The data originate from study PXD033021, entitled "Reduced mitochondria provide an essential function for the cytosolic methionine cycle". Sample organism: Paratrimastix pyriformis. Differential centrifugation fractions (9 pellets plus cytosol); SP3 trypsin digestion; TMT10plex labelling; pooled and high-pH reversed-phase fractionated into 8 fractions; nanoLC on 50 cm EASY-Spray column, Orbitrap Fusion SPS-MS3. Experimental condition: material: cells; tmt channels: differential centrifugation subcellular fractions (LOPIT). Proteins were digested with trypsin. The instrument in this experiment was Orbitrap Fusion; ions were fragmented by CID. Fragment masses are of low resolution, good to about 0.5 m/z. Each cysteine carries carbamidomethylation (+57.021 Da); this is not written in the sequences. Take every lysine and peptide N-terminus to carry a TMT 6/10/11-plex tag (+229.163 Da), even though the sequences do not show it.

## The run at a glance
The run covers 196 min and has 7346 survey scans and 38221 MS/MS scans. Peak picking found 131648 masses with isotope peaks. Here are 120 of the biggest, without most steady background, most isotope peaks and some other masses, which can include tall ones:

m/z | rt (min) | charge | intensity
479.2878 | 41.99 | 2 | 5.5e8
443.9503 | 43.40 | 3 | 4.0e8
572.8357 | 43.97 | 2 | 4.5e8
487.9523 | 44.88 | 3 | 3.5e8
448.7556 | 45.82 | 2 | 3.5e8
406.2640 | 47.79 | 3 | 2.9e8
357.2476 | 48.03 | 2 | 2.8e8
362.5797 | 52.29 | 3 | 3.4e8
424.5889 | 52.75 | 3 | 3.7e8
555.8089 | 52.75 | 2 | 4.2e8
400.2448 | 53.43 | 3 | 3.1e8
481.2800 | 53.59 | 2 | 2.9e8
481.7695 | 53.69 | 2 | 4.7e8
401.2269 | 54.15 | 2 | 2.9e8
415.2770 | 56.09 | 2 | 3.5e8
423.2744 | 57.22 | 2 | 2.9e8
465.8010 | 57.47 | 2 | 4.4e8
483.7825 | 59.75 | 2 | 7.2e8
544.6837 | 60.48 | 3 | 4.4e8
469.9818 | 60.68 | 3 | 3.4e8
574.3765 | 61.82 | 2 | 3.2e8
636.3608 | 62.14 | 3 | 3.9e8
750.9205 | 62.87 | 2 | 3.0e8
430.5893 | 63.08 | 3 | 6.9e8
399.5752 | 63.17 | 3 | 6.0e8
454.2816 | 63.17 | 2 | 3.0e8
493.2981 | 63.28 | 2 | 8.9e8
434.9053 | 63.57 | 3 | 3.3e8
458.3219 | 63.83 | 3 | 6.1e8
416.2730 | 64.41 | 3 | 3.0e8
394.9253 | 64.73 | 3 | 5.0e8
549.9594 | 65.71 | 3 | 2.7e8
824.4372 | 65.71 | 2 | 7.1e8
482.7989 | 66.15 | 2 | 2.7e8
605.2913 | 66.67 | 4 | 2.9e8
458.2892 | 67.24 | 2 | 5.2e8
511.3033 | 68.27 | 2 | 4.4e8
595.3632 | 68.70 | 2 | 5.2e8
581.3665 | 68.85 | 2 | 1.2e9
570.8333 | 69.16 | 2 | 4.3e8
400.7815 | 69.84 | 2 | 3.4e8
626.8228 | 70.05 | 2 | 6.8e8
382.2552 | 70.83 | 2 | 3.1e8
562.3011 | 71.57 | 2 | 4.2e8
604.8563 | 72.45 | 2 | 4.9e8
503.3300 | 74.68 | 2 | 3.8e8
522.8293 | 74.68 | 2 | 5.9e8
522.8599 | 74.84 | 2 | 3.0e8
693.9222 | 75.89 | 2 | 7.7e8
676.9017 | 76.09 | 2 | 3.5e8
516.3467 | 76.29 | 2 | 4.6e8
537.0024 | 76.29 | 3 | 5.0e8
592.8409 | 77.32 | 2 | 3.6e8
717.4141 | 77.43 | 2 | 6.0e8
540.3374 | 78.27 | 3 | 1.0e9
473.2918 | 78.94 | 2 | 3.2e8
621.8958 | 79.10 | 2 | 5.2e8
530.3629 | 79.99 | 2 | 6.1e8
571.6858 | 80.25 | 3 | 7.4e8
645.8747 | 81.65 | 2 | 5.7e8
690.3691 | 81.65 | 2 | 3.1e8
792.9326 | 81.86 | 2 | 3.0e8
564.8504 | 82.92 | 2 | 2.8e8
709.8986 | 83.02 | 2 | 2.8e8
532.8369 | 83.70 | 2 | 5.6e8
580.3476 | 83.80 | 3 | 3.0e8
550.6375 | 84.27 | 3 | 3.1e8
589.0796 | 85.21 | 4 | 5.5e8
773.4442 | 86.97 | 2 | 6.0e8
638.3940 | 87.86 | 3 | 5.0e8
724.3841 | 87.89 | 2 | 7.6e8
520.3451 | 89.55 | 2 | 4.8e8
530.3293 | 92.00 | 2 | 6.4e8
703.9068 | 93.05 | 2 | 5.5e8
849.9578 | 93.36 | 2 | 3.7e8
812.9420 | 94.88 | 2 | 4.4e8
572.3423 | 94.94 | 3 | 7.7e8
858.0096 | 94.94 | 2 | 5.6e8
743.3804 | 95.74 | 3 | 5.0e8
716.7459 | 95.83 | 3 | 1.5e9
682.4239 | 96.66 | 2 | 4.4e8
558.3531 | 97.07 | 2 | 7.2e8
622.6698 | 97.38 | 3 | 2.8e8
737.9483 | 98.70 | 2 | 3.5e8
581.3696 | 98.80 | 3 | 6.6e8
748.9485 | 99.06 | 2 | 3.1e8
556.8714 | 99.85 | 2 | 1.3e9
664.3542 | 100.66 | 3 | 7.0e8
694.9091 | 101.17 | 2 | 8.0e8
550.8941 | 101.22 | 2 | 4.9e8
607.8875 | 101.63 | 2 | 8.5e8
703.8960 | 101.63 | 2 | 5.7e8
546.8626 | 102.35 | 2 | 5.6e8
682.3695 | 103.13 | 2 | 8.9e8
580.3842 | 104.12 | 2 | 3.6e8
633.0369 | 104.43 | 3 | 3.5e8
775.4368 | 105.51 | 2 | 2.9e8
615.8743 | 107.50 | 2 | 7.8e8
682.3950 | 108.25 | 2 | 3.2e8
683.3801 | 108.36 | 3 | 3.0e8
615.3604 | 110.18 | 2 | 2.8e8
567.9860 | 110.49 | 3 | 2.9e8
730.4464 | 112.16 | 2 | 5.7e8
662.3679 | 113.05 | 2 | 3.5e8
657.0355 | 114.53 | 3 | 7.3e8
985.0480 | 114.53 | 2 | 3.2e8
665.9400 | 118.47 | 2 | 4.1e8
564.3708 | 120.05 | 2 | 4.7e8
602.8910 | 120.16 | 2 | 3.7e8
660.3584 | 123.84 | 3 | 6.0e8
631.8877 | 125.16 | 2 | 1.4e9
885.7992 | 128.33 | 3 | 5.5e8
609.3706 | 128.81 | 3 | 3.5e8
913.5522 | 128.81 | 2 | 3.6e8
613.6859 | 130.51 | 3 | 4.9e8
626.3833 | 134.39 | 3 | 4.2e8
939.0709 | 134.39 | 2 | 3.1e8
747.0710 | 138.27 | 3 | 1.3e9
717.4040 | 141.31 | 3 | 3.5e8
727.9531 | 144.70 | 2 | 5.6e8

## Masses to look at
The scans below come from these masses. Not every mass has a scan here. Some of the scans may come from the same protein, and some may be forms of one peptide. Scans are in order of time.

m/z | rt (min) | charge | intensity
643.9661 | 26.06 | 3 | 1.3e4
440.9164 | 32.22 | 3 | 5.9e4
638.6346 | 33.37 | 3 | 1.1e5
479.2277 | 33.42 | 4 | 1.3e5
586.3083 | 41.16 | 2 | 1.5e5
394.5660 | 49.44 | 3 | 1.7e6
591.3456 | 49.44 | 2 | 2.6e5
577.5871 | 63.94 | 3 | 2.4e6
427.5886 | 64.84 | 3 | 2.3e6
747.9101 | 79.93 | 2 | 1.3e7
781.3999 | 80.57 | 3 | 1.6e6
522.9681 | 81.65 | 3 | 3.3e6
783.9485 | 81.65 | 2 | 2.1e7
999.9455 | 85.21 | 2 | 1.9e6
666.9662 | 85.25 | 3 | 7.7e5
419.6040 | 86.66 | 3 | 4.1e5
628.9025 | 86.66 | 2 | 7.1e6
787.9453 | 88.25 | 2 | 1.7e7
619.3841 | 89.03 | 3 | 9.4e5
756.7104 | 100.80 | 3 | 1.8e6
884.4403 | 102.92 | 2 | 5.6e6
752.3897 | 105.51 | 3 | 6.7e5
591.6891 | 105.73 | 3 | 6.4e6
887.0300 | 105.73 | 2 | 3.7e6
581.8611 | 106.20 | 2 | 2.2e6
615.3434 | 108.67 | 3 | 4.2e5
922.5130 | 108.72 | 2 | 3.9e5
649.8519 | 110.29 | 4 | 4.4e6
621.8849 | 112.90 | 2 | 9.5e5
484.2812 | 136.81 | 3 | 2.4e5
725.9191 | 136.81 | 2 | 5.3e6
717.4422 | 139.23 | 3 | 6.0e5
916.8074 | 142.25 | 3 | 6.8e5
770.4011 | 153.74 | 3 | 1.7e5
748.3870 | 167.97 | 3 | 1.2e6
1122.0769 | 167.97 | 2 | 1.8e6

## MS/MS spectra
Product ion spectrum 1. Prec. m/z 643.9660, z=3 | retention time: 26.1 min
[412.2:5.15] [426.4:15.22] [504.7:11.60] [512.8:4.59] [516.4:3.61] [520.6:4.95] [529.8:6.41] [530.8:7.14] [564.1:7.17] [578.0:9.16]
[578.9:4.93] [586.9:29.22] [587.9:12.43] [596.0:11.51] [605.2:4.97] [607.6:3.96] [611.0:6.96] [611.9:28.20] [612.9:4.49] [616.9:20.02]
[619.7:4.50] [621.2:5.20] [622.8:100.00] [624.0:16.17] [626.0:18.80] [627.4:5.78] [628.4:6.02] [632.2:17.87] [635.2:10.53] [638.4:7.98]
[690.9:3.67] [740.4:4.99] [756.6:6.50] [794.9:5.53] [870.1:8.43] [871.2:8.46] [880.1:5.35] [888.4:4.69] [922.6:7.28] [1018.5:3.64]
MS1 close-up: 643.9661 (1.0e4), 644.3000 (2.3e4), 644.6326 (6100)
Best hit: QQHNNAHDGM[+15.9949]TFER
Confidence: 0.90
From: Methyltransferase type 11 domain-containing protein (PAPYR_1754, A0ABQ8UU93)
Identified fragments: 426.4: b5++, 504.7: y8++, 740.4: b11++, 756.6: y6, 922.6: b6

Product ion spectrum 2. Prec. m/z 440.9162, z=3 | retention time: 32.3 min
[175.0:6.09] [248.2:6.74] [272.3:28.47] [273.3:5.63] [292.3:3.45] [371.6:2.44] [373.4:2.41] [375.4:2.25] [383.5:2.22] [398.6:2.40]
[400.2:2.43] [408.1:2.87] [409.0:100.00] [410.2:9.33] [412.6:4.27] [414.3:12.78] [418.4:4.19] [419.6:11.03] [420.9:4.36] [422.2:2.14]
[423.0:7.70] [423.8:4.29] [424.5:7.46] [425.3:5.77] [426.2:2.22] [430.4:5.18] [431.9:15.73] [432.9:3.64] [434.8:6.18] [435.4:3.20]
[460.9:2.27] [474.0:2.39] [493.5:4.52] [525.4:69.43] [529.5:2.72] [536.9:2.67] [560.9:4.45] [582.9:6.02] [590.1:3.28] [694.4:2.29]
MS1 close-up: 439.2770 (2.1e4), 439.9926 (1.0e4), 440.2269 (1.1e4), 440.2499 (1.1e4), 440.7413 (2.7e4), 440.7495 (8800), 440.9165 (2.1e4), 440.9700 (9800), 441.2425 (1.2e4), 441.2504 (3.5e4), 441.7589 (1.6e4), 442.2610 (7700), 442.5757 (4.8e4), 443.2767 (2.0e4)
Best hit: unknown

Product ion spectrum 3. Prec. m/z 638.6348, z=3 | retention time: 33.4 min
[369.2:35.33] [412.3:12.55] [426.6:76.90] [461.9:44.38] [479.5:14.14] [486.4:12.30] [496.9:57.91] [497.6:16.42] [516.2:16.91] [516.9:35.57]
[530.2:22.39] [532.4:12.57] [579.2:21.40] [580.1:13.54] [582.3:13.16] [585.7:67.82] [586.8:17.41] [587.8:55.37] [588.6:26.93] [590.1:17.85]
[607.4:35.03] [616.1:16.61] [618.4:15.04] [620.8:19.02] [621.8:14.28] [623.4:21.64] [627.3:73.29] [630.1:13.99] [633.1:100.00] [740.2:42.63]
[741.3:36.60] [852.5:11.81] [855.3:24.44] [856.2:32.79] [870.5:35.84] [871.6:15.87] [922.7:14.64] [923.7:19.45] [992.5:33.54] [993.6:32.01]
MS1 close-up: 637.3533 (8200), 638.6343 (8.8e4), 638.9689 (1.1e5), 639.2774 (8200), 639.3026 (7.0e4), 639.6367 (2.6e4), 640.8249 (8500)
Against scan 1, the neutral mass is about 15.99 Da lighter. Shared peaks include scan 1's b5++. Moved by the same mass, divided by the ion's charge: that scan's y6 to 740.2, y8++ to 496.9.
Best hit: QQHNNAHDGMTFER
Confidence: 0.99
From: Methyltransferase type 11 domain-containing protein (PAPYR_1754, A0ABQ8UU93)
Identified fragments: 369.2: b4++, 426.6: b5++, 461.9: b6++, 486.4: b2, 496.9: y8++, 530.2: b7++, 532.4: y9++, 587.8: b8++, 616.1: b9++, 623.4: b3, 740.2: y6, 855.3: y7, 870.5: b13++, 992.5: y8

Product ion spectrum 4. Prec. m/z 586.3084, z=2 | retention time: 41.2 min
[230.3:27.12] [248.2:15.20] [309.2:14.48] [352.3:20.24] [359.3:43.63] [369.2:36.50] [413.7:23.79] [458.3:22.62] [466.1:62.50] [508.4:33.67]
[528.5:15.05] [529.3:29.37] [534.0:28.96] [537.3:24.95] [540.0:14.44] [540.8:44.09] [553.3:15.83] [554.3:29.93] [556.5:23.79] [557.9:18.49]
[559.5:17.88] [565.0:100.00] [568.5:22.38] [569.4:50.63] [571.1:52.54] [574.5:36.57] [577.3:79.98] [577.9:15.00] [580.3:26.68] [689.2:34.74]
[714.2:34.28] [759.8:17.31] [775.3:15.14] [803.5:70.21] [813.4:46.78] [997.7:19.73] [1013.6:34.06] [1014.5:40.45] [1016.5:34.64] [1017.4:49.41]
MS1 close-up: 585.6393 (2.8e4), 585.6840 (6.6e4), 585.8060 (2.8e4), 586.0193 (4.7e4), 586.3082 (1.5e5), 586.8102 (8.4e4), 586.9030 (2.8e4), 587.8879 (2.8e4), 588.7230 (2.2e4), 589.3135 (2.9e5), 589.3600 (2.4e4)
Best hit: EVACNPPR
Confidence: 0.99
From: TatD-related DNase (PAPYR_7304, A0ABQ8UGM0)
Identified fragments: 352.3: y3-NH3, 359.3: b1, 369.2: y3, 458.3: b2, 529.3: b3, 577.3: p-H2O++, 689.2: b4, 714.2: y6, 803.5: b5, 813.4: y7, 997.7: b7

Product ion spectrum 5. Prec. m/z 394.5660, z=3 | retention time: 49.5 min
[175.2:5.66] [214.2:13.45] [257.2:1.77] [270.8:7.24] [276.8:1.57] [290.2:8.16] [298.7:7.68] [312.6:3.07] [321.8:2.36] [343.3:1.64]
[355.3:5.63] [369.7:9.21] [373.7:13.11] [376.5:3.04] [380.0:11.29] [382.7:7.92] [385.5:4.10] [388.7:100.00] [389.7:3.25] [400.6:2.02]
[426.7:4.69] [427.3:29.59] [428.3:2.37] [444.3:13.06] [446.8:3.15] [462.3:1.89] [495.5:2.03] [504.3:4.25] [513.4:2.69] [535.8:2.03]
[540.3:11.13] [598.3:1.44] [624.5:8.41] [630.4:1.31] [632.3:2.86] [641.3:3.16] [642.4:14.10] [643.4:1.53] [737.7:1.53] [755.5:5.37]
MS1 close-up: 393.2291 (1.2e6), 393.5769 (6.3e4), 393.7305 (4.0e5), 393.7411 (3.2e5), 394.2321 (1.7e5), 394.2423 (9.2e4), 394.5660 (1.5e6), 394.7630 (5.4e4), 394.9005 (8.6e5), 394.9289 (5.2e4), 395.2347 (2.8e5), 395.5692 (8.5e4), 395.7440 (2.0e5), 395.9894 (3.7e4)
Best hit: LTPTIHDR
Confidence: 0.99
From: Eukaryotic translation initiation factor 3 subunit L (PAPYR_6321, A0ABQ8UFM6)
Identified fragments: 175.2: y1, 214.2: y3++, 270.8: y4++, 290.2: y2, 343.3: b1, 369.7: y6++, 388.7: p-H2O+++, 427.3: y3, 428.3: y3 M+1, 444.3: b2, 446.8: b6++, 504.3: b7++, 513.4: a3, 540.3: y4, 624.5: b4-H2O or y5-NH3, 641.3: y5, 642.4: b4, 643.4: b4 M+1, 755.5: b5

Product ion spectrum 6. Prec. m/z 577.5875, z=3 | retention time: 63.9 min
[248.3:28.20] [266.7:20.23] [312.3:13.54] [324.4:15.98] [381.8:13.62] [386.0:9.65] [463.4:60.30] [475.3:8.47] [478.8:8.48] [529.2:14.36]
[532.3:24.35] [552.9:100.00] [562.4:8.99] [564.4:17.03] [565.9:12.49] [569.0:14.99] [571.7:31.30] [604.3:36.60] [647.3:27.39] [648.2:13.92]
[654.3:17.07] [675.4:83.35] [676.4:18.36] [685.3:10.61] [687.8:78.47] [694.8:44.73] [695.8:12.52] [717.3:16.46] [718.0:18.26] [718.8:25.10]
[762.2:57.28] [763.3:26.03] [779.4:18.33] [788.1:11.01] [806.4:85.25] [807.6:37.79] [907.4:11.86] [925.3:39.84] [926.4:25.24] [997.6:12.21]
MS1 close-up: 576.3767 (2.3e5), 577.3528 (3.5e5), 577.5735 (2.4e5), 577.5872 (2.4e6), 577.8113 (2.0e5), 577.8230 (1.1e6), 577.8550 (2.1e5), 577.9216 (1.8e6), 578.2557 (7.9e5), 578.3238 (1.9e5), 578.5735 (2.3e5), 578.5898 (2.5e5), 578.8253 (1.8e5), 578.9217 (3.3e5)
Best hit: VCDAMYDDGYHR
Confidence: 0.99
From: Methyltransferase type 11 domain-containing protein (PAPYR_1754, A0ABQ8UU93)
Identified fragments: 266.7: y4++, 324.4: y5++, 381.8: y6++, 463.4: y7++, 475.3: y3, 529.2: y8++, 532.3: y4, 564.4: y9++, 571.7: p-H2O+++, 604.3: b3, 647.3: y5, 648.2: y5 M+1, 675.4: b4, 676.4: b4 M+1, 762.2: y6, 763.3: y6 M+1, 806.4: b5, 925.3: y7, 926.4: y7 M+1

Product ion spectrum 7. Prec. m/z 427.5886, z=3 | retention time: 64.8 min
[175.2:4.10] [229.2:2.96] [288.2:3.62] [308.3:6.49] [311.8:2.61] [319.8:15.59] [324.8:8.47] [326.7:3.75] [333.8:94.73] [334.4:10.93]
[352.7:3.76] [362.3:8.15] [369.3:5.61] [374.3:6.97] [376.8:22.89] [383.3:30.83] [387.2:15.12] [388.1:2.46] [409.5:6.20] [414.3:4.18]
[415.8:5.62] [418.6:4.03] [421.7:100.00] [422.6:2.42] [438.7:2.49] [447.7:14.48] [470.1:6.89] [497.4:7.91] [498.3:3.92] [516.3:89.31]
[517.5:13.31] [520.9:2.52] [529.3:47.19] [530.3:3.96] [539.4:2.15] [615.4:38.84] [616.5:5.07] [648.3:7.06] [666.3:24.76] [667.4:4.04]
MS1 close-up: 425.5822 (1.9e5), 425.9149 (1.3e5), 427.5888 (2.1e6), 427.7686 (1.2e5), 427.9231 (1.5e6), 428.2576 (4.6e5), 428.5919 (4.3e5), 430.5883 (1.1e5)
Best hit: AIDHVEVIR
Confidence: 0.99
From: L-lysine 2 (PAPYR_7699, A0ABQ8UCH3)
Identified fragments: 175.2: y1, 288.2: y2, 308.3: y5++, 324.8: b4-H2O++, 333.8: b4++, 369.3: y3-H2O, 376.8: y6++, 383.3: b5++, 387.2: y3, 388.1: y3 M+1, 414.3: b2, 421.7: p-H2O+++, 447.7: b6++, 497.4: b7++, 516.3: y4, 517.5: y4 M+1, 529.3: b3, 530.3: b3 M+1, 615.4: y5, 616.5: y5 M+1, 648.3: b4-H2O, 666.3: b4, 667.4: b4 M+1

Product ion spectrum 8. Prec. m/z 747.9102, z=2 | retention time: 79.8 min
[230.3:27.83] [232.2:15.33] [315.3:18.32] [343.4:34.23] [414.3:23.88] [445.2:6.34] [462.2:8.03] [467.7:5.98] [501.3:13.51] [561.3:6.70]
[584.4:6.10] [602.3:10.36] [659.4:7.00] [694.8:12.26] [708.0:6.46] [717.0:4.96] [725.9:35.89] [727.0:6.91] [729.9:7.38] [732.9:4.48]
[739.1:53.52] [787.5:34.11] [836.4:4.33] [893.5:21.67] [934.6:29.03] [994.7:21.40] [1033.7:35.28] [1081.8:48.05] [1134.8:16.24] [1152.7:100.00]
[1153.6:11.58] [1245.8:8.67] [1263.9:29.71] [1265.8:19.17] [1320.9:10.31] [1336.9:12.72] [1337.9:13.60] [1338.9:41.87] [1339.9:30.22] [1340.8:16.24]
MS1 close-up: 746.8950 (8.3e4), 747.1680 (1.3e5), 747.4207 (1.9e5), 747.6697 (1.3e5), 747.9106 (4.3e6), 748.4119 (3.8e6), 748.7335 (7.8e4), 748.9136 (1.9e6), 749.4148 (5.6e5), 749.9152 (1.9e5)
Best hit: IASTGQFVTEGR
Confidence: 0.99
From: (d)CMP kinase (PAPYR_1204, A0ABQ8USD4)
Identified fragments: 232.2: y2, 315.3: a1, 343.4: b1, 414.3: b2, 445.2: y4-NH3, 462.2: y4, 501.3: b3, 561.3: y5, 584.4: b4-H2O, 602.3: b4, 659.4: b5, 739.1: p-H2O++, 787.5: b6, 836.4: y7, 893.5: y8, 934.6: b7, 994.7: y9, 1033.7: b8, 1081.8: y10, 1134.8: b9, 1152.7: y11, 1153.6: y11 M+1, 1245.8: b10-H2O, 1263.9: b10, 1320.9: b11

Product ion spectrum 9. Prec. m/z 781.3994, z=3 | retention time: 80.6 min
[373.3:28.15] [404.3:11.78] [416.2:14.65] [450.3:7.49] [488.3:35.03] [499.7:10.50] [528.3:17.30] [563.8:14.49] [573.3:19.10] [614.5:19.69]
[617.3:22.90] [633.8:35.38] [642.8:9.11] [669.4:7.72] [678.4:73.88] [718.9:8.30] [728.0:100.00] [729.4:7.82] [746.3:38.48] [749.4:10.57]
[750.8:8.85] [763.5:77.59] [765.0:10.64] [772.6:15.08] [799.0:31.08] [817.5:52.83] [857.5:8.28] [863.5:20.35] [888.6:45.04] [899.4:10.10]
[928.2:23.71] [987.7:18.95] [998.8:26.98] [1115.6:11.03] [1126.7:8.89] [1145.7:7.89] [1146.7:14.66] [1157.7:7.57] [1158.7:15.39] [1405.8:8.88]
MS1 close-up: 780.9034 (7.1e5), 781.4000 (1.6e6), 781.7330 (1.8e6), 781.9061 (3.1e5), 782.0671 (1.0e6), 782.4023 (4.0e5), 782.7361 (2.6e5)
Best hit: GSAGAPSAAVGATGAVAAEEDPTR
Confidence: 0.99
From: Multidrug resistance-associated protein 9 (PAPYR_10081, A0ABQ8U9G3)
Identified fragments: 373.3: y3, 450.3: b9++, 488.3: y4, 528.3: b11++, 563.8: b12++, 573.3: b5, 614.5: b13++, 617.3: y5, 633.8: b14-H2O++, 642.8: b14++, 669.4: b15-H2O++, 678.4: b15++, 718.9: b16-H2O++, 728.0: b16++, 746.3: y6, 763.5: b17++, 799.0: b18++, 817.5: y7, 863.5: b19++, 888.6: y8, 899.4: b9, 928.2: b20++, 987.7: y9, 1115.6: y11, 1126.7: b12

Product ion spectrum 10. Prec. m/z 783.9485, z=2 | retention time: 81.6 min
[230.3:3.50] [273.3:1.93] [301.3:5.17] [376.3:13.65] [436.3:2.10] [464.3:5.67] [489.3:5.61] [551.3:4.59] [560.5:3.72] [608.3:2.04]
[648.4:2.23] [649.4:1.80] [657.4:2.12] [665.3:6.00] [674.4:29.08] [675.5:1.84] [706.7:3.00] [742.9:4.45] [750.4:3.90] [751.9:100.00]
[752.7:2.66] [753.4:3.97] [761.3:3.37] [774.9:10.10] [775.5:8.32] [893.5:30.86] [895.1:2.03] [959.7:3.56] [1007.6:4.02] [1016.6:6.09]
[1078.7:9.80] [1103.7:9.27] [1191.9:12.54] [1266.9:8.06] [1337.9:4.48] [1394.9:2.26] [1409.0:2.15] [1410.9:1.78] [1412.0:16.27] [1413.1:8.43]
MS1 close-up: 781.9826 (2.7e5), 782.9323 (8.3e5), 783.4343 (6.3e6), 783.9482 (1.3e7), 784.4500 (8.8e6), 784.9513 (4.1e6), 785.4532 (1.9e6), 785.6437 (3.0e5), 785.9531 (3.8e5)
Best hit: AYSGGIDNAIK
Confidence: 0.99
From: Pre-mRNA-splicing factor cwf17 (PAPYR_1948, A0ABQ8UST0)
Identified fragments: 273.3: a1, 301.3: b1, 376.3: y1, 436.3: a2, 464.3: b2, 489.3: y2, 551.3: b3, 560.5: y3, 608.3: b4, 648.4: b5-NH3, 657.4: y4-NH3, 665.3: b5, 674.4: y4, 675.5: y4 M+1, 750.4: a6, 774.9: p-H2O++, 893.5: b7, 959.7: y7, 1007.6: b8, 1016.6: y8, 1078.7: b9, 1103.7: y9, 1191.9: b10, 1266.9: y10

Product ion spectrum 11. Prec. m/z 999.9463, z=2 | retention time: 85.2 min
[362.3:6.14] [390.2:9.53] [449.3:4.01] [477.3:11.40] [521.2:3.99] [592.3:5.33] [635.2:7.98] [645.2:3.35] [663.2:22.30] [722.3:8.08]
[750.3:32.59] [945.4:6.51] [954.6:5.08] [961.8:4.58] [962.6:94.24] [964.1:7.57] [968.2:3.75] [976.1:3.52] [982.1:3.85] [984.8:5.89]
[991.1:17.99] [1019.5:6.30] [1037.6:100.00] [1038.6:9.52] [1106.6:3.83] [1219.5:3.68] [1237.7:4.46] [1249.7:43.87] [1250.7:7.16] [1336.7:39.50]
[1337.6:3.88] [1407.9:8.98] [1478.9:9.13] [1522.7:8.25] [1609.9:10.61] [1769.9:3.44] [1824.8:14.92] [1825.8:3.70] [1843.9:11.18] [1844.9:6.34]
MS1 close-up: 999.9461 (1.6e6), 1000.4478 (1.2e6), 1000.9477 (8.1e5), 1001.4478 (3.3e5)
Best hit: CSWSPDGSMVAAGSSDR
Confidence: 0.99
From: Pre-mRNA-splicing factor cwf17 (PAPYR_1948, A0ABQ8UST0)
Identified fragments: 362.3: a1, 390.2: b1, 449.3: a2, 477.3: b2, 521.2: y5, 592.3: y6, 663.2: y7 or b3, 750.3: b4, 945.4: b6-NH3, 962.6: b6, 991.1: p-H2O++, 1037.6: y11, 1038.6: y11 M+1, 1106.6: b8, 1219.5: b9-H2O, 1237.7: b9, 1249.7: y13, 1250.7: y13 M+1, 1336.7: y14, 1337.6: y14 M+1, 1407.9: b11, 1478.9: b12, 1522.7: y15, 1609.9: y16, 1824.8: b16, 1825.8: b16 M+1

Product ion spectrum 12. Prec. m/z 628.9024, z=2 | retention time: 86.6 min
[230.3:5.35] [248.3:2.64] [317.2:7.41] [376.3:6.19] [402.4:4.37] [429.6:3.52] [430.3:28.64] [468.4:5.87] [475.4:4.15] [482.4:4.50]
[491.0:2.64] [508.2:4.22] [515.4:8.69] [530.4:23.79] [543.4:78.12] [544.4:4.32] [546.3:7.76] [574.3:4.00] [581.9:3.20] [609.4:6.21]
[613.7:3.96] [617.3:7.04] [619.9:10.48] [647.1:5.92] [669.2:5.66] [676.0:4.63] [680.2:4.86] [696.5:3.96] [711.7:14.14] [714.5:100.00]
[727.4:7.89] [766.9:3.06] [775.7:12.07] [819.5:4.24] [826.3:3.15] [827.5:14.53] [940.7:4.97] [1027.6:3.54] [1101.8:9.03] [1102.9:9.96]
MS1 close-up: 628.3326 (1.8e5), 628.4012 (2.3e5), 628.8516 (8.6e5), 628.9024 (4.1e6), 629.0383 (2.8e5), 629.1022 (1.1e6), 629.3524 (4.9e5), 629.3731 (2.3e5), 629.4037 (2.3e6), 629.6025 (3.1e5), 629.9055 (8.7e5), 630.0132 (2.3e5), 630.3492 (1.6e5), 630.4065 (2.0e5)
Best hit: SLLPSPGK
Confidence: 0.99
From: Eukaryotic translation initiation factor 3 subunit L (PAPYR_6321, A0ABQ8UFM6)
Identified fragments: 317.2: b1, 376.3: y1, 402.4: a2, 430.3: b2, 515.4: a3, 530.4: y3, 543.4: b3, 544.4: b3 M+1, 617.3: y4, 619.9: p-H2O++, 696.5: y5-H2O, 714.5: y5, 727.4: b5, 827.5: y6, 940.7: y7

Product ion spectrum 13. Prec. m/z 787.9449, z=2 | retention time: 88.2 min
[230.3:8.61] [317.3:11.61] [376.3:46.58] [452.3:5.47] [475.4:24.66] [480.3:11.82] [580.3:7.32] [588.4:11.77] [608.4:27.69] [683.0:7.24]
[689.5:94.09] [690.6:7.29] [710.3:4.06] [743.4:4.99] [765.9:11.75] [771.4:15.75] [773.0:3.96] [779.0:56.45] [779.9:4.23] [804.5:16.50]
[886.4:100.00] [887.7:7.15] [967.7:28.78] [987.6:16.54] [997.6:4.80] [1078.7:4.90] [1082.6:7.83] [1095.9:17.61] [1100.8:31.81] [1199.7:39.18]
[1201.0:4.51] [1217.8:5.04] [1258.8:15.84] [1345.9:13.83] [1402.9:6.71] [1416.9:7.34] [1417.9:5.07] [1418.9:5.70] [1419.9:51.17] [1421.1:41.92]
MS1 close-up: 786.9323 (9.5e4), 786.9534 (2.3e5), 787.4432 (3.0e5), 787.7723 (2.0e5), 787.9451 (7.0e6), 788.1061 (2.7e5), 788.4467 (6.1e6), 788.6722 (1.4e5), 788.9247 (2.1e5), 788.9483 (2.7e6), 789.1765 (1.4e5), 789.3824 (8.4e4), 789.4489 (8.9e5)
Best hit: SYQYDTLVK
Confidence: 0.99
From: Eukaryotic translation initiation factor 3 subunit L (PAPYR_6321, A0ABQ8UFM6)
Identified fragments: 317.3: b1, 376.3: y1, 452.3: a2, 475.4: y2, 480.3: b2, 580.3: a3, 588.4: y3, 608.4: b3, 689.5: y4, 690.6: y4 M+1, 743.4: a4, 771.4: b4, 779.0: p-H2O++, 804.5: y5, 886.4: b5, 967.7: y6, 987.6: b6, 1078.7: y7-NH3, 1082.6: b7-H2O, 1095.9: y7, 1100.8: b7, 1199.7: b8, 1258.8: y8

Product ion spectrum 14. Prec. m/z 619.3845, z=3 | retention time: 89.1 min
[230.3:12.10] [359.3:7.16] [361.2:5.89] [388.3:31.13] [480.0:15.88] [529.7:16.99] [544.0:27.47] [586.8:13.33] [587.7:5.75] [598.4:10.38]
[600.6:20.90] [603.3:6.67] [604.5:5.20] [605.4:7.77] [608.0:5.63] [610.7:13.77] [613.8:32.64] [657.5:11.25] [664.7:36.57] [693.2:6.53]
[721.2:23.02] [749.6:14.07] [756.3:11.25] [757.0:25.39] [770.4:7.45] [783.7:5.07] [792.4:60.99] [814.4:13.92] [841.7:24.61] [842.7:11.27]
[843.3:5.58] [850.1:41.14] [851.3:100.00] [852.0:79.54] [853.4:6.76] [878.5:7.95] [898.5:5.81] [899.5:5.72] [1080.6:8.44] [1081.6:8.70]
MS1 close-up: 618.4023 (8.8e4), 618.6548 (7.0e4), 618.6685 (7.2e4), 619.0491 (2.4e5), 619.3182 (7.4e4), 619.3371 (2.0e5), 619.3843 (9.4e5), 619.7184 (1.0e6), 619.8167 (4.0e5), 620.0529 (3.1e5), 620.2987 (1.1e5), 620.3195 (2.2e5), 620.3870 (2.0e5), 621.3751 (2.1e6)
Best hit: EIKEQLQLAAVR
Confidence: 0.99
From: Eukaryotic translation initiation factor 3 subunit L (PAPYR_6321, A0ABQ8UFM6)
Identified fragments: 359.3: b1, 480.0: b4++, 544.0: b5++, 600.6: b6++, 613.8: p-H2O+++, 657.5: y6, 664.7: b7++, 693.2: y10++, 721.2: b8++, 749.6: y11++, 756.3: b9++, 770.4: y7, 792.4: b10++, 841.7: b11++, 898.5: y8

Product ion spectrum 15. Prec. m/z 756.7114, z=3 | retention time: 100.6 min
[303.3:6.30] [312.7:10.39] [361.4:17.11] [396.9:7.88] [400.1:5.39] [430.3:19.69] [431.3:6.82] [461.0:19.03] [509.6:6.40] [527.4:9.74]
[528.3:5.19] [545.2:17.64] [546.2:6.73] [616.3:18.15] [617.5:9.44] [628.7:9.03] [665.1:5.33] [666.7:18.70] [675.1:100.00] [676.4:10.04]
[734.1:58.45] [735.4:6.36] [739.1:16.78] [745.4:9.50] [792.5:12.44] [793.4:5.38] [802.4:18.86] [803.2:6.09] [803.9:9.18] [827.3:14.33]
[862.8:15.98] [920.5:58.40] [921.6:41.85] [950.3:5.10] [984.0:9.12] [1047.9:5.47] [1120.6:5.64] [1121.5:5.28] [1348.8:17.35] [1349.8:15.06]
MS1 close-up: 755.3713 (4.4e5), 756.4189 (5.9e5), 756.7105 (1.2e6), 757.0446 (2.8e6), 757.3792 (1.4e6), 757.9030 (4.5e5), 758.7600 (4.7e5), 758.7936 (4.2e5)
Best hit: EAPPPAQPMGNFWANQQR
Confidence: 0.99
From: TatD-related DNase (PAPYR_7304, A0ABQ8UGM0)
Identified fragments: 303.3: y2, 312.7: b4++, 361.4: b5++, 396.9: b6++, 430.3: b2, 461.0: b7++, 527.4: b3, 545.2: y4, 546.2: y4 M+1, 616.3: y5, 675.1: y11++, 734.1: b12++, 739.1: y12++, 792.5: b6, 793.4: b6 M+1, 802.4: y6, 803.2: y6 M+1, 827.3: b13++, 920.5: b7, 921.6: b7 M+1, 1120.6: y9, 1348.8: y11, 1349.8: y11 M+1

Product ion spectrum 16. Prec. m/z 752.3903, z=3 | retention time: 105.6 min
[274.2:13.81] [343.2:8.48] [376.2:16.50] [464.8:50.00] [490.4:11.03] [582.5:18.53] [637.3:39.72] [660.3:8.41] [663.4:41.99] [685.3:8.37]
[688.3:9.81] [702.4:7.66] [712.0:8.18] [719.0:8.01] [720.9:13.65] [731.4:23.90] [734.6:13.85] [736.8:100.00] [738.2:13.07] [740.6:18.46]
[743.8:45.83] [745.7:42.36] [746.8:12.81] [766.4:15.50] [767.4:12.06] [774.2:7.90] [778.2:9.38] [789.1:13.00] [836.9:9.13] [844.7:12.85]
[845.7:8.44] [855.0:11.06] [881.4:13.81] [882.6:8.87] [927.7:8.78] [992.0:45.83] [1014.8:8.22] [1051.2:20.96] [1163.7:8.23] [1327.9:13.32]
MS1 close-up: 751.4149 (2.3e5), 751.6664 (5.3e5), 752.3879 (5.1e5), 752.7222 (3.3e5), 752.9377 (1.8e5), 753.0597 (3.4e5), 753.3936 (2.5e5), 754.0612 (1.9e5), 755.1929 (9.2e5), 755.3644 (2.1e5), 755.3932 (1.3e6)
Best hit: AIRDQDMTTLDSLYEVR
Confidence: 0.85
From: Eukaryotic translation initiation factor 3 subunit L (PAPYR_6321, A0ABQ8UFM6)
Identified fragments: 274.2: y2, 343.2: b4++, 464.8: b6++, 685.3: b4, 688.3: b10++, 736.8: b11-H2O++ or b11-NH3++, 745.7: b11++, 766.4: y6, 789.1: b12++, 881.4: y7

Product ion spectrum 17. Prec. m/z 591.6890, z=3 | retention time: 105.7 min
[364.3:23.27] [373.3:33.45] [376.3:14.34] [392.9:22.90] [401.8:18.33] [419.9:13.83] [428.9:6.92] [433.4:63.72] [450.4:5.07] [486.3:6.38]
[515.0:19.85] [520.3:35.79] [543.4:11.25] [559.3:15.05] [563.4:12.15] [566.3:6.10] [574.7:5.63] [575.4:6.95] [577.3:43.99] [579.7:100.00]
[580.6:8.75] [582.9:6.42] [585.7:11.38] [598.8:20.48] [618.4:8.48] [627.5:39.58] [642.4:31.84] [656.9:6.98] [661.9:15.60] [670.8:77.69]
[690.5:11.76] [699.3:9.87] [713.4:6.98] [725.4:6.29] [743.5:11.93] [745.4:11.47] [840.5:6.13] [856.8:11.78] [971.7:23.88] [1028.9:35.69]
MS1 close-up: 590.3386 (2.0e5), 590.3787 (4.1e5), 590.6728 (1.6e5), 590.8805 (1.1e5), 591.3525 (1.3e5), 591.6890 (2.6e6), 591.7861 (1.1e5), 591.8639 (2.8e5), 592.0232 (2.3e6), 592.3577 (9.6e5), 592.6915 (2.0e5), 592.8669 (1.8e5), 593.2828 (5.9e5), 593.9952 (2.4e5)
Best hit: TLVVTLDGPAGSGK
Confidence: 0.99
From: (d)CMP kinase (PAPYR_1204, A0ABQ8USD4)
Identified fragments: 373.3: y6++, 376.3: y1, 392.9: y7-H2O++, 401.8: y7++, 428.9: b6++, 433.4: y2, 450.4: y8-H2O++, 486.3: b7++, 515.0: b8++, 520.3: y3, 543.4: b3, 559.3: y4-H2O, 563.4: b9++, 566.3: y10++, 577.3: y4, 585.7: p-H2O+++, 598.8: b10++, 618.4: b11-H2O++, 627.5: b11++, 642.4: b4, 661.9: b12-H2O++, 670.8: b12++, 690.5: b13-H2O++, 699.3: b13++, 725.4: b5-H2O, 743.5: b5, 745.4: y6, 856.8: b6, 971.7: b7, 1028.9: b8

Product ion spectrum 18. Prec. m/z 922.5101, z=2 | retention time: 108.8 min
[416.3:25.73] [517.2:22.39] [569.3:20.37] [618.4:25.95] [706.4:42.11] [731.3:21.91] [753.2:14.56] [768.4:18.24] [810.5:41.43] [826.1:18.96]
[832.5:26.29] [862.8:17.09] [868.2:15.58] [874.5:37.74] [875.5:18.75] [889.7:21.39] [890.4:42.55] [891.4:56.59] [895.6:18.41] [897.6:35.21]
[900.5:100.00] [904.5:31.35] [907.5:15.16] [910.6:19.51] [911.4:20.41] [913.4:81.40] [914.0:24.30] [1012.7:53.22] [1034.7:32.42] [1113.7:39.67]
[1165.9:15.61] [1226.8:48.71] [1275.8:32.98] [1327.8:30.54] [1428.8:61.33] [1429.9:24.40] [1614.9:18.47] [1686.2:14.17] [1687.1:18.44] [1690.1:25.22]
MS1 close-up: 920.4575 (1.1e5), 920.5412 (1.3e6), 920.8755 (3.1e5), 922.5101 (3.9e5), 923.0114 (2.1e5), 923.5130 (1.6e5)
Best hit: WTTLTTTGPSPSLPR
Confidence: 0.99
From: EGF-like domain-containing protein (PAPYR_3541, A0ABQ8ULU9)
Identified fragments: 416.3: b1, 517.2: b2, 569.3: y5, 618.4: b3, 731.3: b4, 810.5: y8, 832.5: b5, 911.4: y9, 913.4: p-H2O++, 1012.7: y10, 1034.7: b7, 1113.7: y11, 1226.8: y12, 1275.8: b10, 1327.8: y13, 1428.8: y14, 1429.9: y14 M+1

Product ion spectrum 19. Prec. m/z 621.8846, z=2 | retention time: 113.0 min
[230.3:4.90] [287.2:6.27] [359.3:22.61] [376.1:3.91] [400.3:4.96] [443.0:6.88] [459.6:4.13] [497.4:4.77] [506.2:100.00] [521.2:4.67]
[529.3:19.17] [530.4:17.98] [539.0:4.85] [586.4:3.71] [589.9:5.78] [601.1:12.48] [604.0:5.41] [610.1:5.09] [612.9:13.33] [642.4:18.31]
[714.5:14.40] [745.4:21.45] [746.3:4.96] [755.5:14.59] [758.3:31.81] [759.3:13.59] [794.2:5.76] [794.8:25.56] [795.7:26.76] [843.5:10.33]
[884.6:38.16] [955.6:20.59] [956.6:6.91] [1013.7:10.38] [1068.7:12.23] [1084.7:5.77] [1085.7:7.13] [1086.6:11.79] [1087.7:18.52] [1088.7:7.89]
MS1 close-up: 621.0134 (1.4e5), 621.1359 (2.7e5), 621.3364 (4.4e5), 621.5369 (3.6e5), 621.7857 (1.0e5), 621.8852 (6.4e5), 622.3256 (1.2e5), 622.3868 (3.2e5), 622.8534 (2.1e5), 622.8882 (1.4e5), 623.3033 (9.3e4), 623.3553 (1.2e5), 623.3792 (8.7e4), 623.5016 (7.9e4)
Best hit: GIEIIEAIR
Confidence: 0.99
From: L-lysine 2 (PAPYR_7699, A0ABQ8UCH3)
Identified fragments: 287.2: b1, 359.3: y3, 400.3: b2, 529.3: b3, 612.9: p-H2O++, 642.4: b4, 714.5: y6, 755.5: b5, 843.5: y7, 884.6: b6, 955.6: b7, 1068.7: b8

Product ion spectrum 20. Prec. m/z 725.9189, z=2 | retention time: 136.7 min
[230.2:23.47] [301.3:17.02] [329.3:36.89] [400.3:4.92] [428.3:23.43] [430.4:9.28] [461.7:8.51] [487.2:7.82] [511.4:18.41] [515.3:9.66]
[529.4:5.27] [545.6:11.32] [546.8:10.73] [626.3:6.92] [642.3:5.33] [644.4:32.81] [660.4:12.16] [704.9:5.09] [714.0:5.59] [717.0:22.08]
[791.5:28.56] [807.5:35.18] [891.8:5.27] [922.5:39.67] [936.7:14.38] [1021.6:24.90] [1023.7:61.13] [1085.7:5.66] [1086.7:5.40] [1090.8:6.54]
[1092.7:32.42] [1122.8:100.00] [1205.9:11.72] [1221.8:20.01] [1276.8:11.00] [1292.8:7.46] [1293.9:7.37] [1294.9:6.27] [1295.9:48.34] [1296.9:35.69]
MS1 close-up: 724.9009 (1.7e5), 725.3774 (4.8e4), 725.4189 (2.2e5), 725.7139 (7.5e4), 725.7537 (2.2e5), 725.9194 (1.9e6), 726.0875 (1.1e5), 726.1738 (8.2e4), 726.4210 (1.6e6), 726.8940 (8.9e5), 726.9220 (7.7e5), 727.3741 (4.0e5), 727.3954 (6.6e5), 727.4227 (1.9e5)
Best hit: VVSEFMVALAR
Confidence: 0.99
From: Eukaryotic translation initiation factor 3 subunit L (PAPYR_6321, A0ABQ8UFM6)
Identified fragments: 301.3: a1, 329.3: b1, 400.3: a2, 428.3: b2, 430.4: y4, 515.3: b3, 529.4: y5, 626.3: b4-H2O, 644.4: b4, 660.4: y6, 717.0: p-H2O++, 791.5: b5, 807.5: y7, 922.5: b6, 936.7: y8, 1021.6: b7, 1023.7: y9, 1092.7: b8, 1122.8: y10, 1205.9: b9, 1276.8: b10

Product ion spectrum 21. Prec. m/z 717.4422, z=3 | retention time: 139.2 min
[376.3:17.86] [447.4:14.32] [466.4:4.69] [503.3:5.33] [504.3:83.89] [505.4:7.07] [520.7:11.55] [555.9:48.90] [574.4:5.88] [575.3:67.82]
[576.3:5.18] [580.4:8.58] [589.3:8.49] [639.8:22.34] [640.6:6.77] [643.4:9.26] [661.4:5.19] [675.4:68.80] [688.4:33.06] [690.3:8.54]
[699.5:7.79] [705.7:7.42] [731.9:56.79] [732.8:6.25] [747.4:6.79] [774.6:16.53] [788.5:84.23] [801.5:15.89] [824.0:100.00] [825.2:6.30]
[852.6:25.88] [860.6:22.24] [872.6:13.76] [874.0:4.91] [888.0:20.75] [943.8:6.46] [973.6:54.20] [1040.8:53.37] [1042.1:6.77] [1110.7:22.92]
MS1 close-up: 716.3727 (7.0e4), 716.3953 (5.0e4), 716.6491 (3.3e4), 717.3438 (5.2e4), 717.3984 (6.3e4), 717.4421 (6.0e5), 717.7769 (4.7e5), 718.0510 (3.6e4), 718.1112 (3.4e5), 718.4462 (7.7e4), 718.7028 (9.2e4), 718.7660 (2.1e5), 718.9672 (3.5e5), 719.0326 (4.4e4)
Best hit: LFAEGLIHPAALLAGAK
Confidence: 0.99
From: Uncharacterized protein (PAPYR_4926, A0ABQ8UK01)
Identified fragments: 376.3: y1, 447.4: y2, 504.3: y3, 505.4: y3 M+1, 520.7: y9++, 555.9: b8++, 575.3: y4, 576.3: y4 M+1, 589.3: y10++, 639.8: b10++, 675.4: b11++, 688.4: y5, 731.9: b12++, 747.4: b5, 788.5: b13++, 801.5: y6, 824.0: b14++, 852.6: b15++, 860.6: b6, 872.6: y7, 888.0: b16++, 943.8: y8, 973.6: b7, 1040.8: y9, 1110.7: b8

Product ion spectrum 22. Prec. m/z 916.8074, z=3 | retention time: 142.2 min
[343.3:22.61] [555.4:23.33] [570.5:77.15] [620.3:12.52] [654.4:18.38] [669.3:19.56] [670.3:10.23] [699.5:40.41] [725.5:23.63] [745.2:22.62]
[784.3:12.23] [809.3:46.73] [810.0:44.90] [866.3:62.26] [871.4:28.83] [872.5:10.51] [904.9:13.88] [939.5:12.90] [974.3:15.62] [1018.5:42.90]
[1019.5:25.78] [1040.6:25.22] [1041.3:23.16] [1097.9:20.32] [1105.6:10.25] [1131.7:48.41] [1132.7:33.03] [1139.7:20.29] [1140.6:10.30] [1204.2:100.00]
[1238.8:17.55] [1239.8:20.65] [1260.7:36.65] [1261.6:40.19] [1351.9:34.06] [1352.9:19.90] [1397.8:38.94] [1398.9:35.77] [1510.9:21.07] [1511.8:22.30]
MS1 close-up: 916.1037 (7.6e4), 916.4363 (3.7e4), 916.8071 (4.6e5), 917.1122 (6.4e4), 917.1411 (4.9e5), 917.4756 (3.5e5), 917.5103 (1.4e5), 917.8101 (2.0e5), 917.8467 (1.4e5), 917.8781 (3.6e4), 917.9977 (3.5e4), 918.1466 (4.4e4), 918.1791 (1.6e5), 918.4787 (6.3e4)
Best hit: IPDVAGSGNVVIHELFSDETYTR
Confidence: 0.99
From: Alpha amylase (PAPYR_4149, A0ABQ8UMR9)
Identified fragments: 343.3: b1, 555.4: b3, 570.5: y14+++ or b10++, 620.3: b11++, 654.4: b4, 669.3: y5, 670.3: y5 M+1, 699.5: y11++, 725.5: b5, 745.2: b13++, 784.3: y6, 809.3: b14++, 866.3: b15++, 871.4: y7, 872.5: y7 M+1, 939.5: b16++, 974.3: b17-H2O++, 1018.5: y8, 1019.5: y8 M+1, 1040.6: b9 or b18++, 1097.9: y20++, 1131.7: y9, 1132.7: y9 M+1, 1139.7: b10, 1140.6: b10 M+1, 1238.8: b11, 1260.7: y10, 1351.9: b12, 1352.9: b12 M+1, 1397.8: y11, 1398.9: y11 M+1, 1510.9: y12, 1511.8: y12 M+1

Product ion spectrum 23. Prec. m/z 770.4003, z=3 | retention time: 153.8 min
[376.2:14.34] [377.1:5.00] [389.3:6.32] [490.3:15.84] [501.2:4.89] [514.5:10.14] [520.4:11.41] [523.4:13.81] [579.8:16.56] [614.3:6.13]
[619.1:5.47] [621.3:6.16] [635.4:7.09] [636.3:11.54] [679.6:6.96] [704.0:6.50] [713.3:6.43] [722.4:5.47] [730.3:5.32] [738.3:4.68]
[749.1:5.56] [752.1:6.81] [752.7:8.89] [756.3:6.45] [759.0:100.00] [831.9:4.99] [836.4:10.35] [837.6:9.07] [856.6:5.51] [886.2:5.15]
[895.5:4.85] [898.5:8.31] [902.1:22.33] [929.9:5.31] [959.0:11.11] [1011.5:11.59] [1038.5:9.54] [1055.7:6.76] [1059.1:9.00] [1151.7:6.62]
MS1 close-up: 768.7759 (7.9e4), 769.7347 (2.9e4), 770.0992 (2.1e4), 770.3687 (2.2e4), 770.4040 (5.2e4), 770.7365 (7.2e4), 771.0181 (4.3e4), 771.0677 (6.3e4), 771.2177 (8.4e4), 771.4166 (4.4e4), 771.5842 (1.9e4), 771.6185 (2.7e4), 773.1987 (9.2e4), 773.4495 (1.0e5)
Best hit: ALSPDGQFLLSNAMDMTLR
Confidence: 0.99
From: Pre-mRNA-splicing factor cwf17 (PAPYR_1948, A0ABQ8UST0)
Identified fragments: 389.3: y3, 520.4: y4, 523.4: b8++, 579.8: b9++, 635.4: y5, 636.3: b10++, 856.6: y15++, 895.5: b15++, 898.5: b7, 1011.5: b17++, 1038.5: y9, 1059.1: b18-H2O++, 1151.7: y10

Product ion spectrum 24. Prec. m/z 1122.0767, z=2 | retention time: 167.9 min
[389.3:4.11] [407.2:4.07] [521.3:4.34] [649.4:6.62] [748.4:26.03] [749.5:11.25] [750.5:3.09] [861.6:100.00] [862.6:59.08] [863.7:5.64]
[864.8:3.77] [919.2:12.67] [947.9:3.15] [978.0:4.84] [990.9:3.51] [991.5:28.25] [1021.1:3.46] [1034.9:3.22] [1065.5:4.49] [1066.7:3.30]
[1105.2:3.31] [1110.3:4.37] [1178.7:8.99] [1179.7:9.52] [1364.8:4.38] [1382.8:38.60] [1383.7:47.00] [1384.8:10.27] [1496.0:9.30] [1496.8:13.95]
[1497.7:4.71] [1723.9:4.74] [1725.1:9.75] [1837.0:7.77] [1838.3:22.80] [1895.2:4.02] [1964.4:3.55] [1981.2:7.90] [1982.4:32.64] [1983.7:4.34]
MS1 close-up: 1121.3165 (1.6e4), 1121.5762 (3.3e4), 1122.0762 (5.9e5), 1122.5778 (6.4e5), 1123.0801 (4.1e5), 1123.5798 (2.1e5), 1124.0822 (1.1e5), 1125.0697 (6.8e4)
Best hit: GYAQVLPGYTTDDIIGSPF
Confidence: 0.99
From: Alpha amylase (PAPYR_4149, A0ABQ8UMR9)
Identified fragments: 389.3: y4-H2O, 407.2: y4, 521.3: b3, 649.4: b4, 748.4: y7 or b5, 861.6: b6, 862.6: b6 M+1, 1065.5: y10, 1066.7: y10 M+1, 1178.7: b9, 1364.8: y13-H2O, 1382.8: y13, 1496.0: y14 or b12, 1723.9: b14, 1837.0: b15, 1981.2: b17

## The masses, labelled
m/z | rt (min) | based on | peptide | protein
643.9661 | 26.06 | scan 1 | QQHNNAHDGM[+15.9949]TFER | Methyltransferase type 11 domain-containing protein (A0ABQ8UU93)
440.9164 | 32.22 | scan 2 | not assigned | -
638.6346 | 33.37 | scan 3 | QQHNNAHDGMTFER | Methyltransferase type 11 domain-containing protein (A0ABQ8UU93)
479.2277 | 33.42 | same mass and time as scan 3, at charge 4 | QQHNNAHDGMTFER | Methyltransferase type 11 domain-containing protein (A0ABQ8UU93)
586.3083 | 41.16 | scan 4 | EVACNPPR | TatD-related DNase (A0ABQ8UGM0)
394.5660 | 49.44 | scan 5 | LTPTIHDR | Eukaryotic translation initiation factor 3 subunit L (A0ABQ8UFM6)
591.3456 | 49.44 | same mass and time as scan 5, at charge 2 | LTPTIHDR | Eukaryotic translation initiation factor 3 subunit L (A0ABQ8UFM6)
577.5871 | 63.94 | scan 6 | VCDAMYDDGYHR | Methyltransferase type 11 domain-containing protein (A0ABQ8UU93)
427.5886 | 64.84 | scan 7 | AIDHVEVIR | L-lysine 2 (A0ABQ8UCH3)
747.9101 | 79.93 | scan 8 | IASTGQFVTEGR | (d)CMP kinase (A0ABQ8USD4)
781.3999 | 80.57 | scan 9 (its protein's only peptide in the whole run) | GSAGAPSAAVGATGAVAAEEDPTR | Multidrug resistance-associated protein 9 (A0ABQ8U9G3) (rests on one peptide)
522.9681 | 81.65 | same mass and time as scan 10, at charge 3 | AYSGGIDNAIK | Pre-mRNA-splicing factor cwf17 (A0ABQ8UST0)
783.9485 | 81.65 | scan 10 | AYSGGIDNAIK | Pre-mRNA-splicing factor cwf17 (A0ABQ8UST0)
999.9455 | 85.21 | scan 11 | CSWSPDGSMVAAGSSDR | Pre-mRNA-splicing factor cwf17 (A0ABQ8UST0)
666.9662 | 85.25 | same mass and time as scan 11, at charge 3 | CSWSPDGSMVAAGSSDR | Pre-mRNA-splicing factor cwf17 (A0ABQ8UST0)
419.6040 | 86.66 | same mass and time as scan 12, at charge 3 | SLLPSPGK | Eukaryotic translation initiation factor 3 subunit L (A0ABQ8UFM6)
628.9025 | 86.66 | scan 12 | SLLPSPGK | Eukaryotic translation initiation factor 3 subunit L (A0ABQ8UFM6)
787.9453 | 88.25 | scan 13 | SYQYDTLVK | Eukaryotic translation initiation factor 3 subunit L (A0ABQ8UFM6)
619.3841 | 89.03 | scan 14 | EIKEQLQLAAVR | Eukaryotic translation initiation factor 3 subunit L (A0ABQ8UFM6)
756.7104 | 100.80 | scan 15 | EAPPPAQPMGNFWANQQR | TatD-related DNase (A0ABQ8UGM0)
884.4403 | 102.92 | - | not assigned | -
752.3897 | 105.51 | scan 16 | AIRDQDMTTLDSLYEVR | Eukaryotic translation initiation factor 3 subunit L (A0ABQ8UFM6)
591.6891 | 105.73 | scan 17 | TLVVTLDGPAGSGK | (d)CMP kinase (A0ABQ8USD4)
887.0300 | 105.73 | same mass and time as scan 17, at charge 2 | TLVVTLDGPAGSGK | (d)CMP kinase (A0ABQ8USD4)
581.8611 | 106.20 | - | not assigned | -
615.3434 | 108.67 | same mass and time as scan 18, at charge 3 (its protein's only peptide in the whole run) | WTTLTTTGPSPSLPR | EGF-like domain-containing protein (A0ABQ8ULU9) (rests on one peptide)
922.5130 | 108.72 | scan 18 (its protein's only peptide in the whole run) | WTTLTTTGPSPSLPR | EGF-like domain-containing protein (A0ABQ8ULU9) (rests on one peptide)
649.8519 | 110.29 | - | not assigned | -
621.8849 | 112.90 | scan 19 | GIEIIEAIR | L-lysine 2 (A0ABQ8UCH3)
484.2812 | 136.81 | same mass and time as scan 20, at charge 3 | VVSEFMVALAR | Eukaryotic translation initiation factor 3 subunit L (A0ABQ8UFM6)
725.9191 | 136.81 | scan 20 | VVSEFMVALAR | Eukaryotic translation initiation factor 3 subunit L (A0ABQ8UFM6)
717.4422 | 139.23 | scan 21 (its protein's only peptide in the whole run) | LFAEGLIHPAALLAGAK | Uncharacterized protein (A0ABQ8UK01) (rests on one peptide)
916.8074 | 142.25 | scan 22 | IPDVAGSGNVVIHELFSDETYTR | Alpha amylase (A0ABQ8UMR9)
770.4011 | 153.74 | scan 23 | ALSPDGQFLLSNAMDMTLR | Pre-mRNA-splicing factor cwf17 (A0ABQ8UST0)
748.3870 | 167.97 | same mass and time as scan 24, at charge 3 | GYAQVLPGYTTDDIIGSPF | Alpha amylase (A0ABQ8UMR9)
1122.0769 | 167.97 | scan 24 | GYAQVLPGYTTDDIIGSPF | Alpha amylase (A0ABQ8UMR9)

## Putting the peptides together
- Scans 1, 3 and 6: 2 peptides of Methyltransferase type 11 domain-containing protein (PAPYR_1754, A0ABQ8UU93). These scans cover residues 76-87 and 103-116 of its 225 residues.
- Scans 4 and 15: 2 peptides of TatD-related DNase (PAPYR_7304, A0ABQ8UGM0). These scans cover residues 18-35 and 398-405 of its 1110 residues.
- Scans 5, 12, 13, 14, 16 and 20: 6 peptides of Eukaryotic translation initiation factor 3 subunit L (PAPYR_6321, A0ABQ8UFM6). These scans cover residues 24-51, 97-104, 200-207, 298-306 and 394-405 of its 535 residues.
- Scans 7 and 19: 2 peptides of L-lysine 2 (PAPYR_7699, A0ABQ8UCH3). These scans cover residues 400-408 and 518-526 of its 658 residues.
- Scans 8 and 17: 2 peptides of (d)CMP kinase (PAPYR_1204, A0ABQ8USD4). These scans cover residues 5-18 and 118-129 of its 233 residues.
- Scans 10, 11 and 23: 3 peptides of Pre-mRNA-splicing factor cwf17 (PAPYR_1948, A0ABQ8UST0). These scans cover residues 210-220, 244-262 and 294-310 of its 360 residues.
- Scans 22 and 24: 2 peptides of Alpha amylase (PAPYR_4149, A0ABQ8UMR9). These scans cover residues 93-111 and 460-482 of its 507 residues.